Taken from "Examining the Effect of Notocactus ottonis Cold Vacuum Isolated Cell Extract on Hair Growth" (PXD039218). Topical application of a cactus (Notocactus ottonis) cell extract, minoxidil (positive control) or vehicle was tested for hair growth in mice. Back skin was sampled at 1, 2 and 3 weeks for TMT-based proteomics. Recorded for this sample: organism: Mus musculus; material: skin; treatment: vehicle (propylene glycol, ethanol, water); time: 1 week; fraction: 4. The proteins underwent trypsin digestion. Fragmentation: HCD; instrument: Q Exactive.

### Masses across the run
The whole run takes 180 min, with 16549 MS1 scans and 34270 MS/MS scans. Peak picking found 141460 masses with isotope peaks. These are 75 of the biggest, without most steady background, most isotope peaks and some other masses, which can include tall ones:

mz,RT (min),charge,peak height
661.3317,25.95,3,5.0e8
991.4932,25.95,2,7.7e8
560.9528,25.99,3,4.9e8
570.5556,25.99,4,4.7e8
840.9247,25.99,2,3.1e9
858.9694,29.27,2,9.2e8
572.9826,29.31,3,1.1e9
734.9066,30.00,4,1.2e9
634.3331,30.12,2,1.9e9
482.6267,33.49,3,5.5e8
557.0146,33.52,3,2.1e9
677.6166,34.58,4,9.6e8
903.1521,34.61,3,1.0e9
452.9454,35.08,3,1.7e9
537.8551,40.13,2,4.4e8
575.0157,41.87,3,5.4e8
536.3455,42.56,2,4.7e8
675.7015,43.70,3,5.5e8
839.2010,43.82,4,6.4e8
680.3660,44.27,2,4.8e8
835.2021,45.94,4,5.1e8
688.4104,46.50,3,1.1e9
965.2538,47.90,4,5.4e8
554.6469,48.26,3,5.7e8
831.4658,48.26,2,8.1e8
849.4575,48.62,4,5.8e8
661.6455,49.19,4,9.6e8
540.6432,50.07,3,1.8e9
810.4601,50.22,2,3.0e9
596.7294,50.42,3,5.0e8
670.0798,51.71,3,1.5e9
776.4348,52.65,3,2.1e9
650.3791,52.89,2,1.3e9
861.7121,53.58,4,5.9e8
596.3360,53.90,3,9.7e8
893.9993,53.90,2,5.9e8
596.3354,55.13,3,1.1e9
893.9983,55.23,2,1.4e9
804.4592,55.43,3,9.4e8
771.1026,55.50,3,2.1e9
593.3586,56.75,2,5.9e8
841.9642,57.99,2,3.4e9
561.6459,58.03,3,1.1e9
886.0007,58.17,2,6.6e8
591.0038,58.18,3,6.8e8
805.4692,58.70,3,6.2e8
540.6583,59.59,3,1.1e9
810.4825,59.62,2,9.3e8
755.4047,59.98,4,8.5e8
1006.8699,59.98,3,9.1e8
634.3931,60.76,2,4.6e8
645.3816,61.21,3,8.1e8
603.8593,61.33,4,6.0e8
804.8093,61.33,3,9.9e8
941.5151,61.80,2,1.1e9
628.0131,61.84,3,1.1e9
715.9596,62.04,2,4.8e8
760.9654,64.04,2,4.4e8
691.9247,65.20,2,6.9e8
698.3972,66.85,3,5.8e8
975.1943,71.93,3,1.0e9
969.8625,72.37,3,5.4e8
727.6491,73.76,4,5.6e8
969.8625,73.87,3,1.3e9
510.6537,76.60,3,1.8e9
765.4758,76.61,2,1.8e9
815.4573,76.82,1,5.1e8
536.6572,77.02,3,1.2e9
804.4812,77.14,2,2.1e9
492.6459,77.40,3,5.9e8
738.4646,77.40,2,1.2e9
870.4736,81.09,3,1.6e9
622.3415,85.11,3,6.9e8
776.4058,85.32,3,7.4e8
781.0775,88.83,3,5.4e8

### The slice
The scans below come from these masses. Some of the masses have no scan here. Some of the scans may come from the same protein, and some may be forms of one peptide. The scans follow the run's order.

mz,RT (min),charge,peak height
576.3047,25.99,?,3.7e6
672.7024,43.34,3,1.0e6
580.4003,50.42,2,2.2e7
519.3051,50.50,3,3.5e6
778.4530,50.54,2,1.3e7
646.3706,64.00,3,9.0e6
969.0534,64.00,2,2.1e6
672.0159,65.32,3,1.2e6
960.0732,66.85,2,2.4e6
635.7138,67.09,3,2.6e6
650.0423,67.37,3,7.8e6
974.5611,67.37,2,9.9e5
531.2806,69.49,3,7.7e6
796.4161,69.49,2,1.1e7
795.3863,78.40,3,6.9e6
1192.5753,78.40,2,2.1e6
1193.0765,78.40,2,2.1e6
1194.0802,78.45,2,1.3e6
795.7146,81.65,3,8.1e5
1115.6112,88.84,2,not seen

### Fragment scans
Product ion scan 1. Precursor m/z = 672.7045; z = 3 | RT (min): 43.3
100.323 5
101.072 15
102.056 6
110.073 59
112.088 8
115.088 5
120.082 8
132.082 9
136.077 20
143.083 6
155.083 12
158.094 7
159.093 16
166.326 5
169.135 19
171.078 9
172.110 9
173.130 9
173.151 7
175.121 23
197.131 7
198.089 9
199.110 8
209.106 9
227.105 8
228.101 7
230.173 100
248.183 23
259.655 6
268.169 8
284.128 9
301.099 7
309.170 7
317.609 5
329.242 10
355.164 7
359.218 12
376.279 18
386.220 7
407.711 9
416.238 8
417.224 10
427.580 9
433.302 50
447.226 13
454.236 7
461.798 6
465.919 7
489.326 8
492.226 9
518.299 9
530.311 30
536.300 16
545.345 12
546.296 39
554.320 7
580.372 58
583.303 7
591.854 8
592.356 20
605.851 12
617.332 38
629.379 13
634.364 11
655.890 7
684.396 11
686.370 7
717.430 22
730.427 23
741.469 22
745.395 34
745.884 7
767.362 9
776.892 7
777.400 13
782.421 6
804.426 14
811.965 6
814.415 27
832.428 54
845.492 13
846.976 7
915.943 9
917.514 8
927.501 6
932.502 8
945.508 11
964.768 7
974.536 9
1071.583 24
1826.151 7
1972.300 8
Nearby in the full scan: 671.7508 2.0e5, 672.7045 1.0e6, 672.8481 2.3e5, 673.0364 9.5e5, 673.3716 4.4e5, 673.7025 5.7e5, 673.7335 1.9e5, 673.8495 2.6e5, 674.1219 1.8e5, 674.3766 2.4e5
First choice: (tmt)-C(cam)GVAQSIPEGAHFGK(tmt) [secure, 99%]
From: Scavenger receptor cysteine-rich type 1 protein M130 (Cd163, Q2VLH6, Mus musculus)
Fragment ions:
101.072 → Q immonium
102.056 → E immonium
110.073 → H immonium
120.082 → F immonium
230.173 → whole tag
284.128 → PEG internal
355.164 → PEGA internal
359.218 → y4++
376.279 → y1
433.302 → y2
447.226 → b2
492.226 → PEGAH internal
518.299 → a3
536.300 → y8++
546.296 → b3
580.372 → y3
617.332 → b4
717.430 → y4
745.395 → b5
804.426 → a6
814.415 → b6-H2O
832.428 → b6
845.492 → y6
917.514 → a7
927.501 → b7-H2O
945.508 → b7
974.536 → y7
1071.583 → y8

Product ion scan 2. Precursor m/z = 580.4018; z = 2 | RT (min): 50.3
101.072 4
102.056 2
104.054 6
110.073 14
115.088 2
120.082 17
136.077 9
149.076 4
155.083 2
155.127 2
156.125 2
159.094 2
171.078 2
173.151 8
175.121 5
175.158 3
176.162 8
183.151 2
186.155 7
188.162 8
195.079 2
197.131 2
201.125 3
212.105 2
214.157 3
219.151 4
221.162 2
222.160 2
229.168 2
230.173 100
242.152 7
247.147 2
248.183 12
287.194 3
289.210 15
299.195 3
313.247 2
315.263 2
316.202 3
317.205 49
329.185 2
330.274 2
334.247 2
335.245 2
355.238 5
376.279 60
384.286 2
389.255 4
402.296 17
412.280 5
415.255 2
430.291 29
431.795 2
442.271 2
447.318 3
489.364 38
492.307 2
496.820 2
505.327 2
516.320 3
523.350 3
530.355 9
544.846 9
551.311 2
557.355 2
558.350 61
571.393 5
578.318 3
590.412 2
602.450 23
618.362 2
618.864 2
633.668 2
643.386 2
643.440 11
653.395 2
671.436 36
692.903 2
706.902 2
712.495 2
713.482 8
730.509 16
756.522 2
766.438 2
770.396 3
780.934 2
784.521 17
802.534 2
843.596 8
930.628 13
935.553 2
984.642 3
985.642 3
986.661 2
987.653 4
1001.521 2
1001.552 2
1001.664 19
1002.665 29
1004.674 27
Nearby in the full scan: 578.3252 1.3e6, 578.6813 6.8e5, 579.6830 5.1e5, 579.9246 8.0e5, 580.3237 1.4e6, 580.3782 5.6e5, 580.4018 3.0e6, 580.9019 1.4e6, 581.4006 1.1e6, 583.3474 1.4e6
First choice: (tmt)-SLGALIK(tmt) [favoured, 70%]; else (tmt)-SLGLAIK(tmt) [outside chance, 5%]; else something unlisted [outside chance, 25%]
Fragment ions (best match):
230.173 → whole tag
242.152 → LGA internal
289.210 → a1
317.205 → b1
355.238 → LGAL internal
376.279 → y1
402.296 → a2
412.280 → b2-H2O
430.291 → b2
489.364 → y2
530.355 → a4
558.350 → b4
571.393 → p-H2O++
602.450 → y3
643.440 → a5
671.436 → b5
713.482 → y5-NH3
730.509 → y5
756.522 → a6
784.521 → b6
843.596 → y6

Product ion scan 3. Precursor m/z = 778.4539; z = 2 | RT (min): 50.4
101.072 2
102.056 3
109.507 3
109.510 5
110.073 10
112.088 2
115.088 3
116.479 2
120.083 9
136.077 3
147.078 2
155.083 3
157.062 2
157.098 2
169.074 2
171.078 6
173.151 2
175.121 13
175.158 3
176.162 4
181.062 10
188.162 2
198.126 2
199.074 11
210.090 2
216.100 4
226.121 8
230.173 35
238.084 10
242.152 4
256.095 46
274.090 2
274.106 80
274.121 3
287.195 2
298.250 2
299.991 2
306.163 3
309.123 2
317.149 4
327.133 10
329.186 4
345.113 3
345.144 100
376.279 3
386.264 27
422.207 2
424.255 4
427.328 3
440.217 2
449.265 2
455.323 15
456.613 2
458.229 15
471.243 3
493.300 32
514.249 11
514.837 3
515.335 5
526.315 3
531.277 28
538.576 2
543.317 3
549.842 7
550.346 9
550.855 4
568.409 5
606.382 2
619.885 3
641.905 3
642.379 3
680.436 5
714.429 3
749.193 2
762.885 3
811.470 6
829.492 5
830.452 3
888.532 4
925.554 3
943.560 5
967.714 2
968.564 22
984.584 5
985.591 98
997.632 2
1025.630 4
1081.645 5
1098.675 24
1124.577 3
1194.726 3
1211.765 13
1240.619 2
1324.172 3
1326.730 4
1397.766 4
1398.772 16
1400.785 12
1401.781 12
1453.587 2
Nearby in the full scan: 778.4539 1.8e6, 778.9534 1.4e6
First choice: (ac)-SSGALLPK(tmt)PQMR [secure, 99%]
From: Cytochrome c oxidase subunit 6C (Cox6c, Q9CPQ1, Mus musculus)
Fragment ions:
101.072 → Q immonium
102.056 → a1
112.088 → R-NH3 immonium
175.121 → y1
198.126 → PQ-CO internal
199.074 → b2-H2O
216.100 → SGA internal
226.121 → PQ internal
230.173 → whole tag
242.152 → GAL internal
256.095 → b3-H2O
274.106 → b3
306.163 → y2
317.149 → a4
327.133 → b4-H2O
329.186 → SGAL internal
345.144 → b4
427.328 → PK(tmt)-CO internal
440.217 → b5-H2O
455.323 → PK(tmt) internal
458.229 → b5
493.300 → y6++
514.249 → y4-NH3
531.277 → y4
549.842 → y7++
550.346 → y7++ isotope
568.409 → LPK(tmt) internal
606.382 → y8++
641.905 → y9++
680.436 → PK(tmt)PQ internal
714.429 → K(tmt)PQM internal
888.532 → y5
968.564 → y6-NH3
985.591 → y6
997.632 → a8
1025.630 → b8
1081.645 → y7-NH3
1098.675 → y7
1194.726 → y8-NH3
1211.765 → y8

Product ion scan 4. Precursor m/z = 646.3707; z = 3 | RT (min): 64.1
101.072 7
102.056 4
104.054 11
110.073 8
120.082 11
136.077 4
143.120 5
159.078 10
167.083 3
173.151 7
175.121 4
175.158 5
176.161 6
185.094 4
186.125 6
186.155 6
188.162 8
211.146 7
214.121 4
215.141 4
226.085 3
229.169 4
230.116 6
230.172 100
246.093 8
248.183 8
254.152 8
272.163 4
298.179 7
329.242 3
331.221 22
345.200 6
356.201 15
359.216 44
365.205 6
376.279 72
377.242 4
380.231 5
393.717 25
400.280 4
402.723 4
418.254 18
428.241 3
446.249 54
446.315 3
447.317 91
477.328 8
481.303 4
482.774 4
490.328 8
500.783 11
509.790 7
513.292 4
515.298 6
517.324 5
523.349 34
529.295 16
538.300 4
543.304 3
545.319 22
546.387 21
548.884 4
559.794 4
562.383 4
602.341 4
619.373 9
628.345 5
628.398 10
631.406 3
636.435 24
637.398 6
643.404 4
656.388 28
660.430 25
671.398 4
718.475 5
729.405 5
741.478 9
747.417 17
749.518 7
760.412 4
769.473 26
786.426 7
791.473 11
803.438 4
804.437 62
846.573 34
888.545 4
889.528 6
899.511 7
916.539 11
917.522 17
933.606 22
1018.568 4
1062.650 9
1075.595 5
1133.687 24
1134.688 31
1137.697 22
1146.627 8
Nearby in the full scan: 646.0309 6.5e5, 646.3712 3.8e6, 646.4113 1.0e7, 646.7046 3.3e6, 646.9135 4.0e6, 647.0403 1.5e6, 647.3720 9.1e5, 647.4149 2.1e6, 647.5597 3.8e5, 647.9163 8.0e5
First choice: (tmt)-DTVTTGLTGAMNVAK(tmt) [secure, 99%]
From: Perilipin-4 (Plin4, O88492, Mus musculus)
Fragment ions:
104.054 → M immonium
230.116 → TGA internal
230.172 → whole tag
254.152 → TGL-H2O internal
272.163 → TGL internal
345.200 → b1
376.279 → y1
418.254 → a2
428.241 → b2-H2O
446.249 → b2
447.317 → y2
517.324 → a3
545.319 → b3
546.387 → y3
643.404 → y4-NH3
660.430 → y4
729.405 → b5-H2O
747.417 → b5
786.426 → b6-H2O
791.473 → y5
804.437 → b6
889.528 → a7
899.511 → b7-H2O
917.522 → b7
1018.568 → b8
1075.595 → b9
1146.627 → b10
Likely also present: (tmt)-ESPLLFK(tmt) (2+, m/z 646.41): y2 523.349, b3 543.304, y3 636.435, b4 656.388, y4 749.518, b5 769.473, y5 846.573, b6 916.539, y6 933.606

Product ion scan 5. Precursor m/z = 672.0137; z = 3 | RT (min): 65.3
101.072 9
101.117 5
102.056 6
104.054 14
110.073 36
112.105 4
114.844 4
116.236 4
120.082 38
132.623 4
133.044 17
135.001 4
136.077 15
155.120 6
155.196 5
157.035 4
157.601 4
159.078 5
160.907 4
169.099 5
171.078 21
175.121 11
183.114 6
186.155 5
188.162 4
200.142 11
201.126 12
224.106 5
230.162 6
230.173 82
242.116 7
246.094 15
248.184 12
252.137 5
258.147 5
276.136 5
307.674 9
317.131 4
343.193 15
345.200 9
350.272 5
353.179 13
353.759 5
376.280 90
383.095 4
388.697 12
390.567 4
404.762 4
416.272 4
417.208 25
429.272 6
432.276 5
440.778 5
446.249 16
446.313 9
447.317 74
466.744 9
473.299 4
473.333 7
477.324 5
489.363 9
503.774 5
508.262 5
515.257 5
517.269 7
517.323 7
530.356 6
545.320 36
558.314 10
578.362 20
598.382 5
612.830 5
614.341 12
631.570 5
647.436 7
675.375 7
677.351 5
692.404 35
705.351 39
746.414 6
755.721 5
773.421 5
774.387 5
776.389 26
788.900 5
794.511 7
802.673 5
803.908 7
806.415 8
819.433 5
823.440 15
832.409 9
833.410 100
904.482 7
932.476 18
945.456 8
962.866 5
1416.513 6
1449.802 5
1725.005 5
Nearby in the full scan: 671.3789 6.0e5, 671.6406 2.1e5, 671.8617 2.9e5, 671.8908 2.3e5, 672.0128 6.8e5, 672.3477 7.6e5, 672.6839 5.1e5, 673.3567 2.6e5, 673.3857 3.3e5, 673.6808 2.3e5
First choice: (tmt)-DTVC(cam)AGVTSAMNMAK(tmt) [probable, 90%]
From: Perilipin-4 (Plin4, O88492, Mus musculus)
Fragment ions:
104.054 → M immonium
133.044 → C(cam) immonium
159.078 → SA internal
183.114 → TV-H2O internal
201.126 → TV internal
230.173 → whole tag
246.094 → MN internal
258.147 → GVT internal
317.131 → AMN internal
345.200 → b1
376.280 → y1
446.249 → b2
447.317 → y2
517.323 → a3
545.320 → b3
578.362 → y3
675.375 → y4-NH3
677.351 → a4
692.404 → y4
705.351 → b4
776.389 → b5
806.415 → y5-NH3
823.440 → y5
833.410 → b6
904.482 → a7
932.476 → b7

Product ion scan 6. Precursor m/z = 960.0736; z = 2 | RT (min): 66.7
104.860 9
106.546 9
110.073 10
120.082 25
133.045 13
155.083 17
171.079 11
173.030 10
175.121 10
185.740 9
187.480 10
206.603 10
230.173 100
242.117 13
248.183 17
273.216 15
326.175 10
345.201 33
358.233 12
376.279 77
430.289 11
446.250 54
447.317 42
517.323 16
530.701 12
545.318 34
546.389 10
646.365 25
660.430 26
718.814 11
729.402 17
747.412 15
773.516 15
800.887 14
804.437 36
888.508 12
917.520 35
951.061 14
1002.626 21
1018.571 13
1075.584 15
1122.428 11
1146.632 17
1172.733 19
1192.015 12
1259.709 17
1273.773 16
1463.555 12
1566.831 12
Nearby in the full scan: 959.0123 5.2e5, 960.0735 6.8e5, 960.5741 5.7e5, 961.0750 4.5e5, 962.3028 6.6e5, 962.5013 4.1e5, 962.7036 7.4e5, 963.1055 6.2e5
First choice: (tmt)-DTVTTGLTGALNVAK(tmt) [uncertain, 50%]; else (tmt)-DTVTTGLTGAINVAK(tmt) [uncertain, 50%]
From: Perilipin-4 (Plin4, O88492, Mus musculus)
Fragment ions (best match):
230.173 → whole tag
345.201 → b1
376.279 → y1
430.289 → y2-NH3
446.250 → b2
447.317 → y2
517.323 → a3
545.318 → b3
546.389 → y3
646.365 → b4
660.430 → y4
729.402 → b5-H2O
747.412 → b5
773.516 → y5
804.437 → b6
917.520 → b7
951.061 → p-H2O++
1002.626 → y8
1018.571 → b8
1075.584 → b9
1146.632 → b10
1172.733 → y10
1259.709 → b11
1273.773 → y11

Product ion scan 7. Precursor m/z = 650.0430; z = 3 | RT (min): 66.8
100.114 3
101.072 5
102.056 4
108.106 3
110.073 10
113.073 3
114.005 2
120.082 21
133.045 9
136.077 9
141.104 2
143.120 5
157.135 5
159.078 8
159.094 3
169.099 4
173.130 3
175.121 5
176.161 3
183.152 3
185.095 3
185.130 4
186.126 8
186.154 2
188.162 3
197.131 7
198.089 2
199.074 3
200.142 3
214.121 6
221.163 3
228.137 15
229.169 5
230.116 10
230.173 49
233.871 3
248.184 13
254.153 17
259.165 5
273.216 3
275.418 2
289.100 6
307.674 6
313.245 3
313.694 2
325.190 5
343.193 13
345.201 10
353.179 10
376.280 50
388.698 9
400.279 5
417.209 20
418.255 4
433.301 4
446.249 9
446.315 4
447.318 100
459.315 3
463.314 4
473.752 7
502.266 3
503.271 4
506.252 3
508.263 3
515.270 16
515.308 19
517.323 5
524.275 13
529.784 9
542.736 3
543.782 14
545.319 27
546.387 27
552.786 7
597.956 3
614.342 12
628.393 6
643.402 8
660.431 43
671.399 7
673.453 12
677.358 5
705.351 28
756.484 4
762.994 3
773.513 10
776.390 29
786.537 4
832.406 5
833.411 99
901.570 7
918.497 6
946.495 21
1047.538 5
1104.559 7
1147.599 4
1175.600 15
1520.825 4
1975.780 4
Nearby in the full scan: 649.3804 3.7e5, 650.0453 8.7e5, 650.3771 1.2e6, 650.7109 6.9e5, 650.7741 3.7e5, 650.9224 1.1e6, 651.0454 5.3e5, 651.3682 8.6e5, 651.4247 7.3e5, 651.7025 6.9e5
First choice: (tmt)-DTVC(cam)AGLTGAINVAK(tmt) [secure, 99%]
From: Perilipin-4 (Plin4, O88492, Mus musculus)
Fragment ions:
133.045 → C(cam) immonium
157.135 → AI-CO internal
159.078 → TG internal
185.130 → AI internal
186.126 → NV-CO internal
200.142 → IN-CO internal
214.121 → NV internal
228.137 → IN internal
230.116 → TGA internal
230.173 → whole tag
289.100 → C(cam)AG internal
345.201 → b1
376.280 → y1
418.255 → a2
446.249 → b2
447.318 → y2
517.323 → a3
545.319 → b3
546.387 → y3
643.402 → y4-NH3
660.431 → y4
677.358 → a4
705.351 → b4
756.484 → y5-NH3
773.513 → y5
776.390 → b5
833.411 → b6
901.570 → y7
918.497 → a7
946.495 → b7
1047.538 → b8
1104.559 → b9
1175.600 → b10

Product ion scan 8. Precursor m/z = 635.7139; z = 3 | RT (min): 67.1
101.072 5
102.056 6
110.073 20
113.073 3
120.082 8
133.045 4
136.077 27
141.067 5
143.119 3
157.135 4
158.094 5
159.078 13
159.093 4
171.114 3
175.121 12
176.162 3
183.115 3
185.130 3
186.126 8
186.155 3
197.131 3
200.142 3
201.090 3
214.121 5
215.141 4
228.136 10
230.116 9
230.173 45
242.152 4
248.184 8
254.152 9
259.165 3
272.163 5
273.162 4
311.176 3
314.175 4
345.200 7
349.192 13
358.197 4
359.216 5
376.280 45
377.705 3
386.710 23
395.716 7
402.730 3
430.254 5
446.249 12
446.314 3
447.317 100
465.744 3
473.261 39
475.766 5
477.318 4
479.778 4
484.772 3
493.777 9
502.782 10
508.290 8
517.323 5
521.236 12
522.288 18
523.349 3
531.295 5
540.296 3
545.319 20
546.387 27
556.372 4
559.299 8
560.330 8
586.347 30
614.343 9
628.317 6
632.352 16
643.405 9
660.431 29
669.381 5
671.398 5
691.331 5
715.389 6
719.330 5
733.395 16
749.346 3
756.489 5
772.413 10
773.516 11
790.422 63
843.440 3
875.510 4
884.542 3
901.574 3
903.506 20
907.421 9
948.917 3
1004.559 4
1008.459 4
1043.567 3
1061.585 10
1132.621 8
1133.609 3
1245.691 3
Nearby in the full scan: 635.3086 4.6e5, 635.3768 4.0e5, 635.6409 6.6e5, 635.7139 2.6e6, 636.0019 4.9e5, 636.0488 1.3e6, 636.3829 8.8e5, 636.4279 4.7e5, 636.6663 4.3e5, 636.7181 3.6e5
First choice: (tmt)-DTVSTGLTGALNVAK(tmt) [secure, 99%]
From: a variant or close relative of Perilipin-4 (Plin4, O88492, Mus musculus)
Fragment ions:
141.067 → TG-H2O internal
143.119 → GL-CO internal
157.135 → AL-CO internal
159.078 → TG internal
171.114 → GL internal
185.130 → AL internal
186.126 → NV-CO internal
197.131 → LT-H2O internal
200.142 → LN-CO internal
214.121 → NV internal
215.141 → LT internal
228.136 → LN internal
230.116 → TGA internal
230.173 → whole tag
242.152 → GAL internal
254.152 → TGL-H2O internal
272.163 → TGL internal
345.200 → b1
376.280 → y1
446.249 → b2
447.317 → y2
517.323 → a3
545.319 → b3
546.387 → y3
614.343 → b4-H2O
632.352 → b4
643.405 → y4-NH3
660.431 → y4
715.389 → b5-H2O
733.395 → b5
756.489 → y5-NH3
772.413 → b6-H2O
773.516 → y5
790.422 → b6
875.510 → a7
884.542 → y7-NH3
901.574 → y7
903.506 → b7
1004.559 → b8
1043.567 → b9-H2O
1061.585 → b9
1132.621 → b10
1245.691 → b11

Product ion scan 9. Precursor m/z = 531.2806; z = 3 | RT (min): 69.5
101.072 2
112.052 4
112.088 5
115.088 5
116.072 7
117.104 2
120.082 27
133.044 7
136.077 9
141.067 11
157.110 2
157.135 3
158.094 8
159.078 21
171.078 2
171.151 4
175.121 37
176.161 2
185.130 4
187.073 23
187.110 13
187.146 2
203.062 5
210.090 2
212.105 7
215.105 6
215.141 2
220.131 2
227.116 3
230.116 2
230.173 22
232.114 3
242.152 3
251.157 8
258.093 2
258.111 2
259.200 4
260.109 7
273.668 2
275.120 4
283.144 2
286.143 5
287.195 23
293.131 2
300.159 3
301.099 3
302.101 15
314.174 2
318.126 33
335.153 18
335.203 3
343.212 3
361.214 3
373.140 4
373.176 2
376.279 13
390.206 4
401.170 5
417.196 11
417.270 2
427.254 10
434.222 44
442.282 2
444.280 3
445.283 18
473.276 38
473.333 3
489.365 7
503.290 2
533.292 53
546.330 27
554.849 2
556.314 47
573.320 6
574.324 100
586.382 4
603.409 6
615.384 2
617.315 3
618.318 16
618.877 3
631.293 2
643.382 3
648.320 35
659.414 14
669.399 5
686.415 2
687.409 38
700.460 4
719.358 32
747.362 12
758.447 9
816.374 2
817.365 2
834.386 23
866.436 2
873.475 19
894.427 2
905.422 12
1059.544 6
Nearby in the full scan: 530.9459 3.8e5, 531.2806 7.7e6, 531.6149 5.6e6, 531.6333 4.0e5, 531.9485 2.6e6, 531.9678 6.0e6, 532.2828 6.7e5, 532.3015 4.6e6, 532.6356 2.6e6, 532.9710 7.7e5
First choice: (tmt)-GWTLADADVVC(cam)R [secure, 99%]
From: Scavenger receptor cysteine-rich type 1 protein M130 (Cd163, Q2VLH6, Mus musculus)
Fragment ions:
112.088 → R-NH3 immonium
133.044 → C(cam) immonium
157.110 → y1-H2O
157.135 → LA-CO internal
158.094 → y1-NH3
159.078 → AD-CO internal
175.121 → y1
185.130 → LA internal
187.073 → AD internal
187.110 → DV-CO internal
187.146 → TL-CO internal
215.105 → DV internal
215.141 → TL internal
230.173 → whole tag
232.114 → VC(cam)-CO internal
258.111 → ADA internal
259.200 → a1
260.109 → VC(cam) internal
286.143 → ADV internal
287.195 → b1
300.159 → LAD internal
302.101 → DAD internal
314.174 → DVV internal
318.126 → y2-NH3
335.153 → y2
373.140 → ADAD internal
401.170 → DADV internal
417.196 → y3-NH3
434.222 → y3
445.283 → a2
473.276 → b2
533.292 → y4
546.330 → a3
556.314 → b3-H2O
574.324 → b3
631.293 → y5-NH3
648.320 → y5
659.414 → a4
669.399 → b4-H2O
687.409 → b4
719.358 → y6
758.447 → b5
816.374 → y7-H2O
817.365 → y7-NH3
834.386 → y7
873.475 → b6
905.422 → y8
1059.544 → b8

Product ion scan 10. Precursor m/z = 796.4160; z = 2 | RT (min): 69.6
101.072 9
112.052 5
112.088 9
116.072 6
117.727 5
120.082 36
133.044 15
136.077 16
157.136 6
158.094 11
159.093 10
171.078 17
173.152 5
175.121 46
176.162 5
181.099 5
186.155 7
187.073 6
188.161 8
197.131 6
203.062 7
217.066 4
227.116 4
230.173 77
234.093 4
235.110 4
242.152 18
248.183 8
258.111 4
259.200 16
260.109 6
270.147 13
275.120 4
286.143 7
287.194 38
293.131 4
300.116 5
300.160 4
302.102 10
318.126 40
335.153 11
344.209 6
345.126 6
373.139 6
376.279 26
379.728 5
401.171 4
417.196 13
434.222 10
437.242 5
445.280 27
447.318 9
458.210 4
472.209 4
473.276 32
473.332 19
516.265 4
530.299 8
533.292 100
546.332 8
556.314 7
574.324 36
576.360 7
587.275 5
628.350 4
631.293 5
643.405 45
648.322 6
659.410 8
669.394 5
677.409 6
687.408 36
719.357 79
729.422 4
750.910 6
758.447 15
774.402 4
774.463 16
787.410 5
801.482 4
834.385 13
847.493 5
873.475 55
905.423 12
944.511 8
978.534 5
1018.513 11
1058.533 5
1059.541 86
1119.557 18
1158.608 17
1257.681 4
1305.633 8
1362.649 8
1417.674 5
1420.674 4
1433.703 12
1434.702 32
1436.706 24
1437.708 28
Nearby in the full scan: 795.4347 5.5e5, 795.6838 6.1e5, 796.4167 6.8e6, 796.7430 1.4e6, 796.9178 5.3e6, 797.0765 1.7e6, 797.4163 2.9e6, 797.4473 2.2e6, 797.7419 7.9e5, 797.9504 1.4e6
Same neutral mass as scan 9, at another charge and at about the same time. Shared peaks include that scan's y1, y2, y3, y4, y5, y6, y7 and y8.
First choice: (tmt)-GWTLADADVVC(cam)R [secure, 99%]
From: Scavenger receptor cysteine-rich type 1 protein M130 (Cd163, Q2VLH6, Mus musculus)
Fragment ions:
112.088 → R-NH3 immonium
133.044 → C(cam) immonium
158.094 → y1-NH3
159.093 → W immonium
175.121 → y1
187.073 → AD internal
230.173 → whole tag
258.111 → ADA internal
259.200 → a1
260.109 → VC(cam) internal
286.143 → ADV internal
287.194 → b1
300.160 → LAD internal
302.102 → DAD internal
318.126 → y2-NH3
335.153 → y2
373.139 → ADAD internal
401.171 → DADV internal
417.196 → y3-NH3
434.222 → y3
445.280 → a2
473.276 → b2
516.265 → y4-NH3
533.292 → y4
546.332 → a3
556.314 → b3-H2O
574.324 → b3
631.293 → y5-NH3
648.322 → y5
659.410 → a4
669.394 → b4-H2O
687.408 → b4
719.357 → y6
758.447 → b5
787.410 → p-H2O++
834.385 → y7
873.475 → b6
905.423 → y8
944.511 → b7
1018.513 → y9
1059.541 → b8
1119.557 → y10
1158.608 → b9
1257.681 → b10
1305.633 → y11

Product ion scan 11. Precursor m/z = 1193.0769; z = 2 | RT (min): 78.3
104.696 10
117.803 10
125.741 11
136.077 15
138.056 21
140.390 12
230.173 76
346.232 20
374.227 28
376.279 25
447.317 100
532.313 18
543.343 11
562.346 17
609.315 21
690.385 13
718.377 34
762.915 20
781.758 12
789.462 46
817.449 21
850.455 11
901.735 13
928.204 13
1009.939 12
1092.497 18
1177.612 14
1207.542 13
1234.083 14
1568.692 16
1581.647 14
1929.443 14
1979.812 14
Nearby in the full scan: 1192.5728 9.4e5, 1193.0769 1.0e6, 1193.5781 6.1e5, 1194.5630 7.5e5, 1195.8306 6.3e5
First choice: (tmt)-GSWGTVC(cam)DDSWDLNDAK(tmt) selected as M+1 [secure, 99%]
From: Scavenger receptor cysteine-rich type 1 protein M130 (Cd163, Q2VLH6, Mus musculus)
Fragment ions:
230.173 → whole tag
346.232 → a2
374.227 → b2
376.279 → y1
447.317 → y2
532.313 → a3
562.346 → y3
690.385 → a5
718.377 → b5
789.462 → y5
817.449 → b6
1092.497 → b8
1177.612 → y8
1207.542 → b9

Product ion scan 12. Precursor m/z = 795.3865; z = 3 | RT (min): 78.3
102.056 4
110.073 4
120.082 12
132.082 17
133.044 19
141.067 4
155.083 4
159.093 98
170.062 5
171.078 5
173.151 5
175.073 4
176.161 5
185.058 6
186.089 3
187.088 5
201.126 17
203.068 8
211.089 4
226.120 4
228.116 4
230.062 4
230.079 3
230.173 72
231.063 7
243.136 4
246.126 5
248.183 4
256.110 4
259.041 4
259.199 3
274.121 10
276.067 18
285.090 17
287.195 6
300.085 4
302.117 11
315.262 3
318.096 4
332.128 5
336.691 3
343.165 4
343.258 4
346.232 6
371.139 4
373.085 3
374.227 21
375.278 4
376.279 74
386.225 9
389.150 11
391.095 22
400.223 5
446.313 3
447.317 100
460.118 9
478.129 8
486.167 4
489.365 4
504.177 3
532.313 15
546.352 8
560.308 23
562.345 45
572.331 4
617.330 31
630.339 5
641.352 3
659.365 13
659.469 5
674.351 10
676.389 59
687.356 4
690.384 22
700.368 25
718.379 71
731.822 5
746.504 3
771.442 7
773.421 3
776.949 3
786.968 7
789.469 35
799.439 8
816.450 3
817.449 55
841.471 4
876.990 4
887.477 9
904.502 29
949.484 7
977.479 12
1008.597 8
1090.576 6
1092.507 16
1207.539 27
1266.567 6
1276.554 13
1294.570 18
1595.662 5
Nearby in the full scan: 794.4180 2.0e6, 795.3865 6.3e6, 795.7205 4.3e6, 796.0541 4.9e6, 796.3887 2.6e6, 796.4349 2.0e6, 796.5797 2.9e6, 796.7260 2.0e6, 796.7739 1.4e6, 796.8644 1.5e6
First choice: (tmt)-GSWGTVC(cam)DDSWDLNDAK(tmt) [secure, 99%]
From: Scavenger receptor cysteine-rich type 1 protein M130 (Cd163, Q2VLH6, Mus musculus)
Fragment ions:
133.044 → C(cam) immonium
159.093 → W immonium
175.073 → DS-CO internal
185.058 → DS-H2O internal
201.126 → TV internal
203.068 → DS internal
230.079 → ND internal
230.173 → whole tag
231.063 → DD internal
246.126 → SW-CO internal
256.110 → SW-H2O internal
259.199 → a1
274.121 → SW internal
276.067 → C(cam)D internal
287.195 → b1
300.085 → DDS-H2O internal
302.117 → WD internal
318.096 → DDS internal
343.165 → DLN internal
346.232 → a2
371.139 → DSW-H2O internal
374.227 → b2
376.279 → y1
389.150 → DSW internal
391.095 → C(cam)DD internal
447.317 → y2
478.129 → C(cam)DDS internal
504.177 → DDSW internal
532.313 → a3
560.308 → b3
562.345 → y3
617.330 → b4
659.365 → y4-NH3
676.389 → y4
690.384 → a5
700.368 → b5-H2O
718.379 → b5
789.469 → y5
799.439 → b6-H2O
817.449 → b6
887.477 → y6-NH3
904.502 → y6
949.484 → a7
977.479 → b7
1090.576 → y7
1092.507 → b8
1207.539 → b9
1266.567 → a10
1276.554 → b10-H2O
1294.570 → b10

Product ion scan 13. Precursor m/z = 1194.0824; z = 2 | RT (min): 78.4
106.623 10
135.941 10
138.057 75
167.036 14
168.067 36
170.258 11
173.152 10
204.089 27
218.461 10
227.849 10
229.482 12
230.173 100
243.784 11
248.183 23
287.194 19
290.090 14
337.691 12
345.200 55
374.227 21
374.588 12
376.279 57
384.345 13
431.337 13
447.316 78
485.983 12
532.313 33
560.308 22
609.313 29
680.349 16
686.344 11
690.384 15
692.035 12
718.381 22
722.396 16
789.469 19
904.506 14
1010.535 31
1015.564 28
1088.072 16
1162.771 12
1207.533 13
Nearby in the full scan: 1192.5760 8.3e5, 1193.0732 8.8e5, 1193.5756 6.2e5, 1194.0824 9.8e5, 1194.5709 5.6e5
First choice: (tmt)-GSWGTVC(cam)DDSWDLNDAK(tmt) selected as M+3 [secure, 99%]
From: Scavenger receptor cysteine-rich type 1 protein M130 (Cd163, Q2VLH6, Mus musculus)
Fragment ions:
230.173 → whole tag
287.194 → b1
374.227 → b2
376.279 → y1
447.316 → y2
532.313 → a3
560.308 → b3
690.384 → a5
718.381 → b5
789.469 → y5
904.506 → y6
1207.533 → b9

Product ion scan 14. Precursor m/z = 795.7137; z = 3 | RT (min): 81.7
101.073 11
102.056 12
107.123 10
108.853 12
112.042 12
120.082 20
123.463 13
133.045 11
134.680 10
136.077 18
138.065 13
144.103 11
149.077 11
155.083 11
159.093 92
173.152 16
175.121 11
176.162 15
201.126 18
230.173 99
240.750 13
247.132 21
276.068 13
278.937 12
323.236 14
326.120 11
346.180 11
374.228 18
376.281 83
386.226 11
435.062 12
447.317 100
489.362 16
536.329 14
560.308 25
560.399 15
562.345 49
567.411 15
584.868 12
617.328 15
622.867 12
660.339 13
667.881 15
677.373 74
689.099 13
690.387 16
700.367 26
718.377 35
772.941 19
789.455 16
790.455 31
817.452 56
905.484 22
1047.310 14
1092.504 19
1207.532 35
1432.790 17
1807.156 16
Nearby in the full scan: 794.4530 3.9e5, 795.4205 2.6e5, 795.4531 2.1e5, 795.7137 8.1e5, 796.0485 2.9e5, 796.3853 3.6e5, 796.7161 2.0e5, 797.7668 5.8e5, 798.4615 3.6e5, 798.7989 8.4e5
Compared with scan 12, the neutral mass is about 0.98 Da heavier. Shared peaks include scan 12's b4, b5, b6, b8, b9, y1, y2 and y3. Shifted by that mass: that scan's y4 to 677.373, y5 to 790.455, y6 to 905.484.
First choice: (tmt)-GSWGTVC(cam)DDSWDLN(deam)DAK(tmt) [secure, 99%]
From: Scavenger receptor cysteine-rich type 1 protein M130 (Cd163, Q2VLH6, Mus musculus)
Fragment ions:
133.045 → C(cam) immonium
159.093 → W immonium
201.126 → TV internal
230.173 → whole tag
276.068 → C(cam)D internal
374.228 → b2
376.281 → y1
447.317 → y2
560.308 → b3
562.345 → y3
617.328 → b4
660.339 → y4-NH3
677.373 → y4
690.387 → a5
700.367 → b5-H2O
718.377 → b5
789.455 → a6
790.455 → y5
817.452 → b6
905.484 → y6
1092.504 → b8
1207.532 → b9

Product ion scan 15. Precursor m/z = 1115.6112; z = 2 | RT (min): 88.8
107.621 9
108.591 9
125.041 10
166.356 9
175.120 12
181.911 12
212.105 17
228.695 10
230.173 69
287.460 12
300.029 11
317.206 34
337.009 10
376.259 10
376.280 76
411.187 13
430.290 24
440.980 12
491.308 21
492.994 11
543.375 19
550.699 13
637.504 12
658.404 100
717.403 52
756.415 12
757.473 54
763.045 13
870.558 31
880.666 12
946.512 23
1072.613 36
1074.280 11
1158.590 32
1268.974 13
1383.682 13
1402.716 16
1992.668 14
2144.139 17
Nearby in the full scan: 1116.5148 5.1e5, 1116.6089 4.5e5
First choice: (tmt)-SLLDVISDPDAGTPEDK(tmt) [secure, 99%]
From: Sec1 family domain-containing protein 1 (Scfd1, Q8BRF7, Mus musculus)
Fragment ions:
230.173 → whole tag
317.206 → b1
376.280 → y1
430.290 → b2
491.308 → y2
543.375 → b3
658.404 → b4
717.403 → y4
757.473 → b5
870.558 → b6
946.512 → y7
1072.613 → b8
1158.590 → y9

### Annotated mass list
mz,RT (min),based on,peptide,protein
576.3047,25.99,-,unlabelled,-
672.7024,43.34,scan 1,(tmt)-C(cam)GVAQSIPEGAHFGK(tmt),Cd163
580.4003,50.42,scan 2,(tmt)-SLGALIK(tmt) (uncertain),-
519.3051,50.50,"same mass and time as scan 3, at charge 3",(ac)-SSGALLPK(tmt)PQMR,Cox6c
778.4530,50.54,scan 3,(ac)-SSGALLPK(tmt)PQMR,Cox6c
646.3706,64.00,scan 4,(tmt)-DTVTTGLTGAMNVAK(tmt),Plin4
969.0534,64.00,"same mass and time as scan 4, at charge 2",(tmt)-DTVTTGLTGAMNVAK(tmt),Plin4
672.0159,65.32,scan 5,(tmt)-DTVC(cam)AGVTSAMNMAK(tmt),Plin4
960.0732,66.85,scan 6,(tmt)-DTVTTGLTGALNVAK(tmt) (I or L uncertain),Plin4
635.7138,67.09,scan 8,(tmt)-DTVSTGLTGALNVAK(tmt),a variant or close relative of Plin4
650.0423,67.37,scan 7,(tmt)-DTVC(cam)AGLTGAINVAK(tmt),Plin4
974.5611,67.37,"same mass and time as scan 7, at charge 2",(tmt)-DTVC(cam)AGLTGAINVAK(tmt),Plin4
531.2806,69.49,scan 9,(tmt)-GWTLADADVVC(cam)R,Cd163
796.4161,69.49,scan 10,(tmt)-GWTLADADVVC(cam)R,Cd163
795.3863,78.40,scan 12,(tmt)-GSWGTVC(cam)DDSWDLNDAK(tmt),Cd163
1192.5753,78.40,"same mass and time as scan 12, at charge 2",(tmt)-GSWGTVC(cam)DDSWDLNDAK(tmt),Cd163
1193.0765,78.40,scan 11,(tmt)-GSWGTVC(cam)DDSWDLNDAK(tmt) selected as M+1,Cd163
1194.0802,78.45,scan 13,(tmt)-GSWGTVC(cam)DDSWDLNDAK(tmt) selected as M+3,Cd163
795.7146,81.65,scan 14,(tmt)-GSWGTVC(cam)DDSWDLN(deam)DAK(tmt),Cd163
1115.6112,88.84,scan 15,(tmt)-SLLDVISDPDAGTPEDK(tmt),Scfd1

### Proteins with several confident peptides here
- Scans 1, 9, 10, 11, 12, 13 and 14: 3 peptides of Scavenger receptor cysteine-rich type 1 protein M130 (Cd163, Q2VLH6, Mus musculus). These scans cover residues 400-411, 625-639 and 949-965 of its 1121 residues.
- Scans 4, 5, 6, 7 and 8: 5 peptides of Perilipin-4 (Plin4, O88492, Mus musculus) or of its close relatives.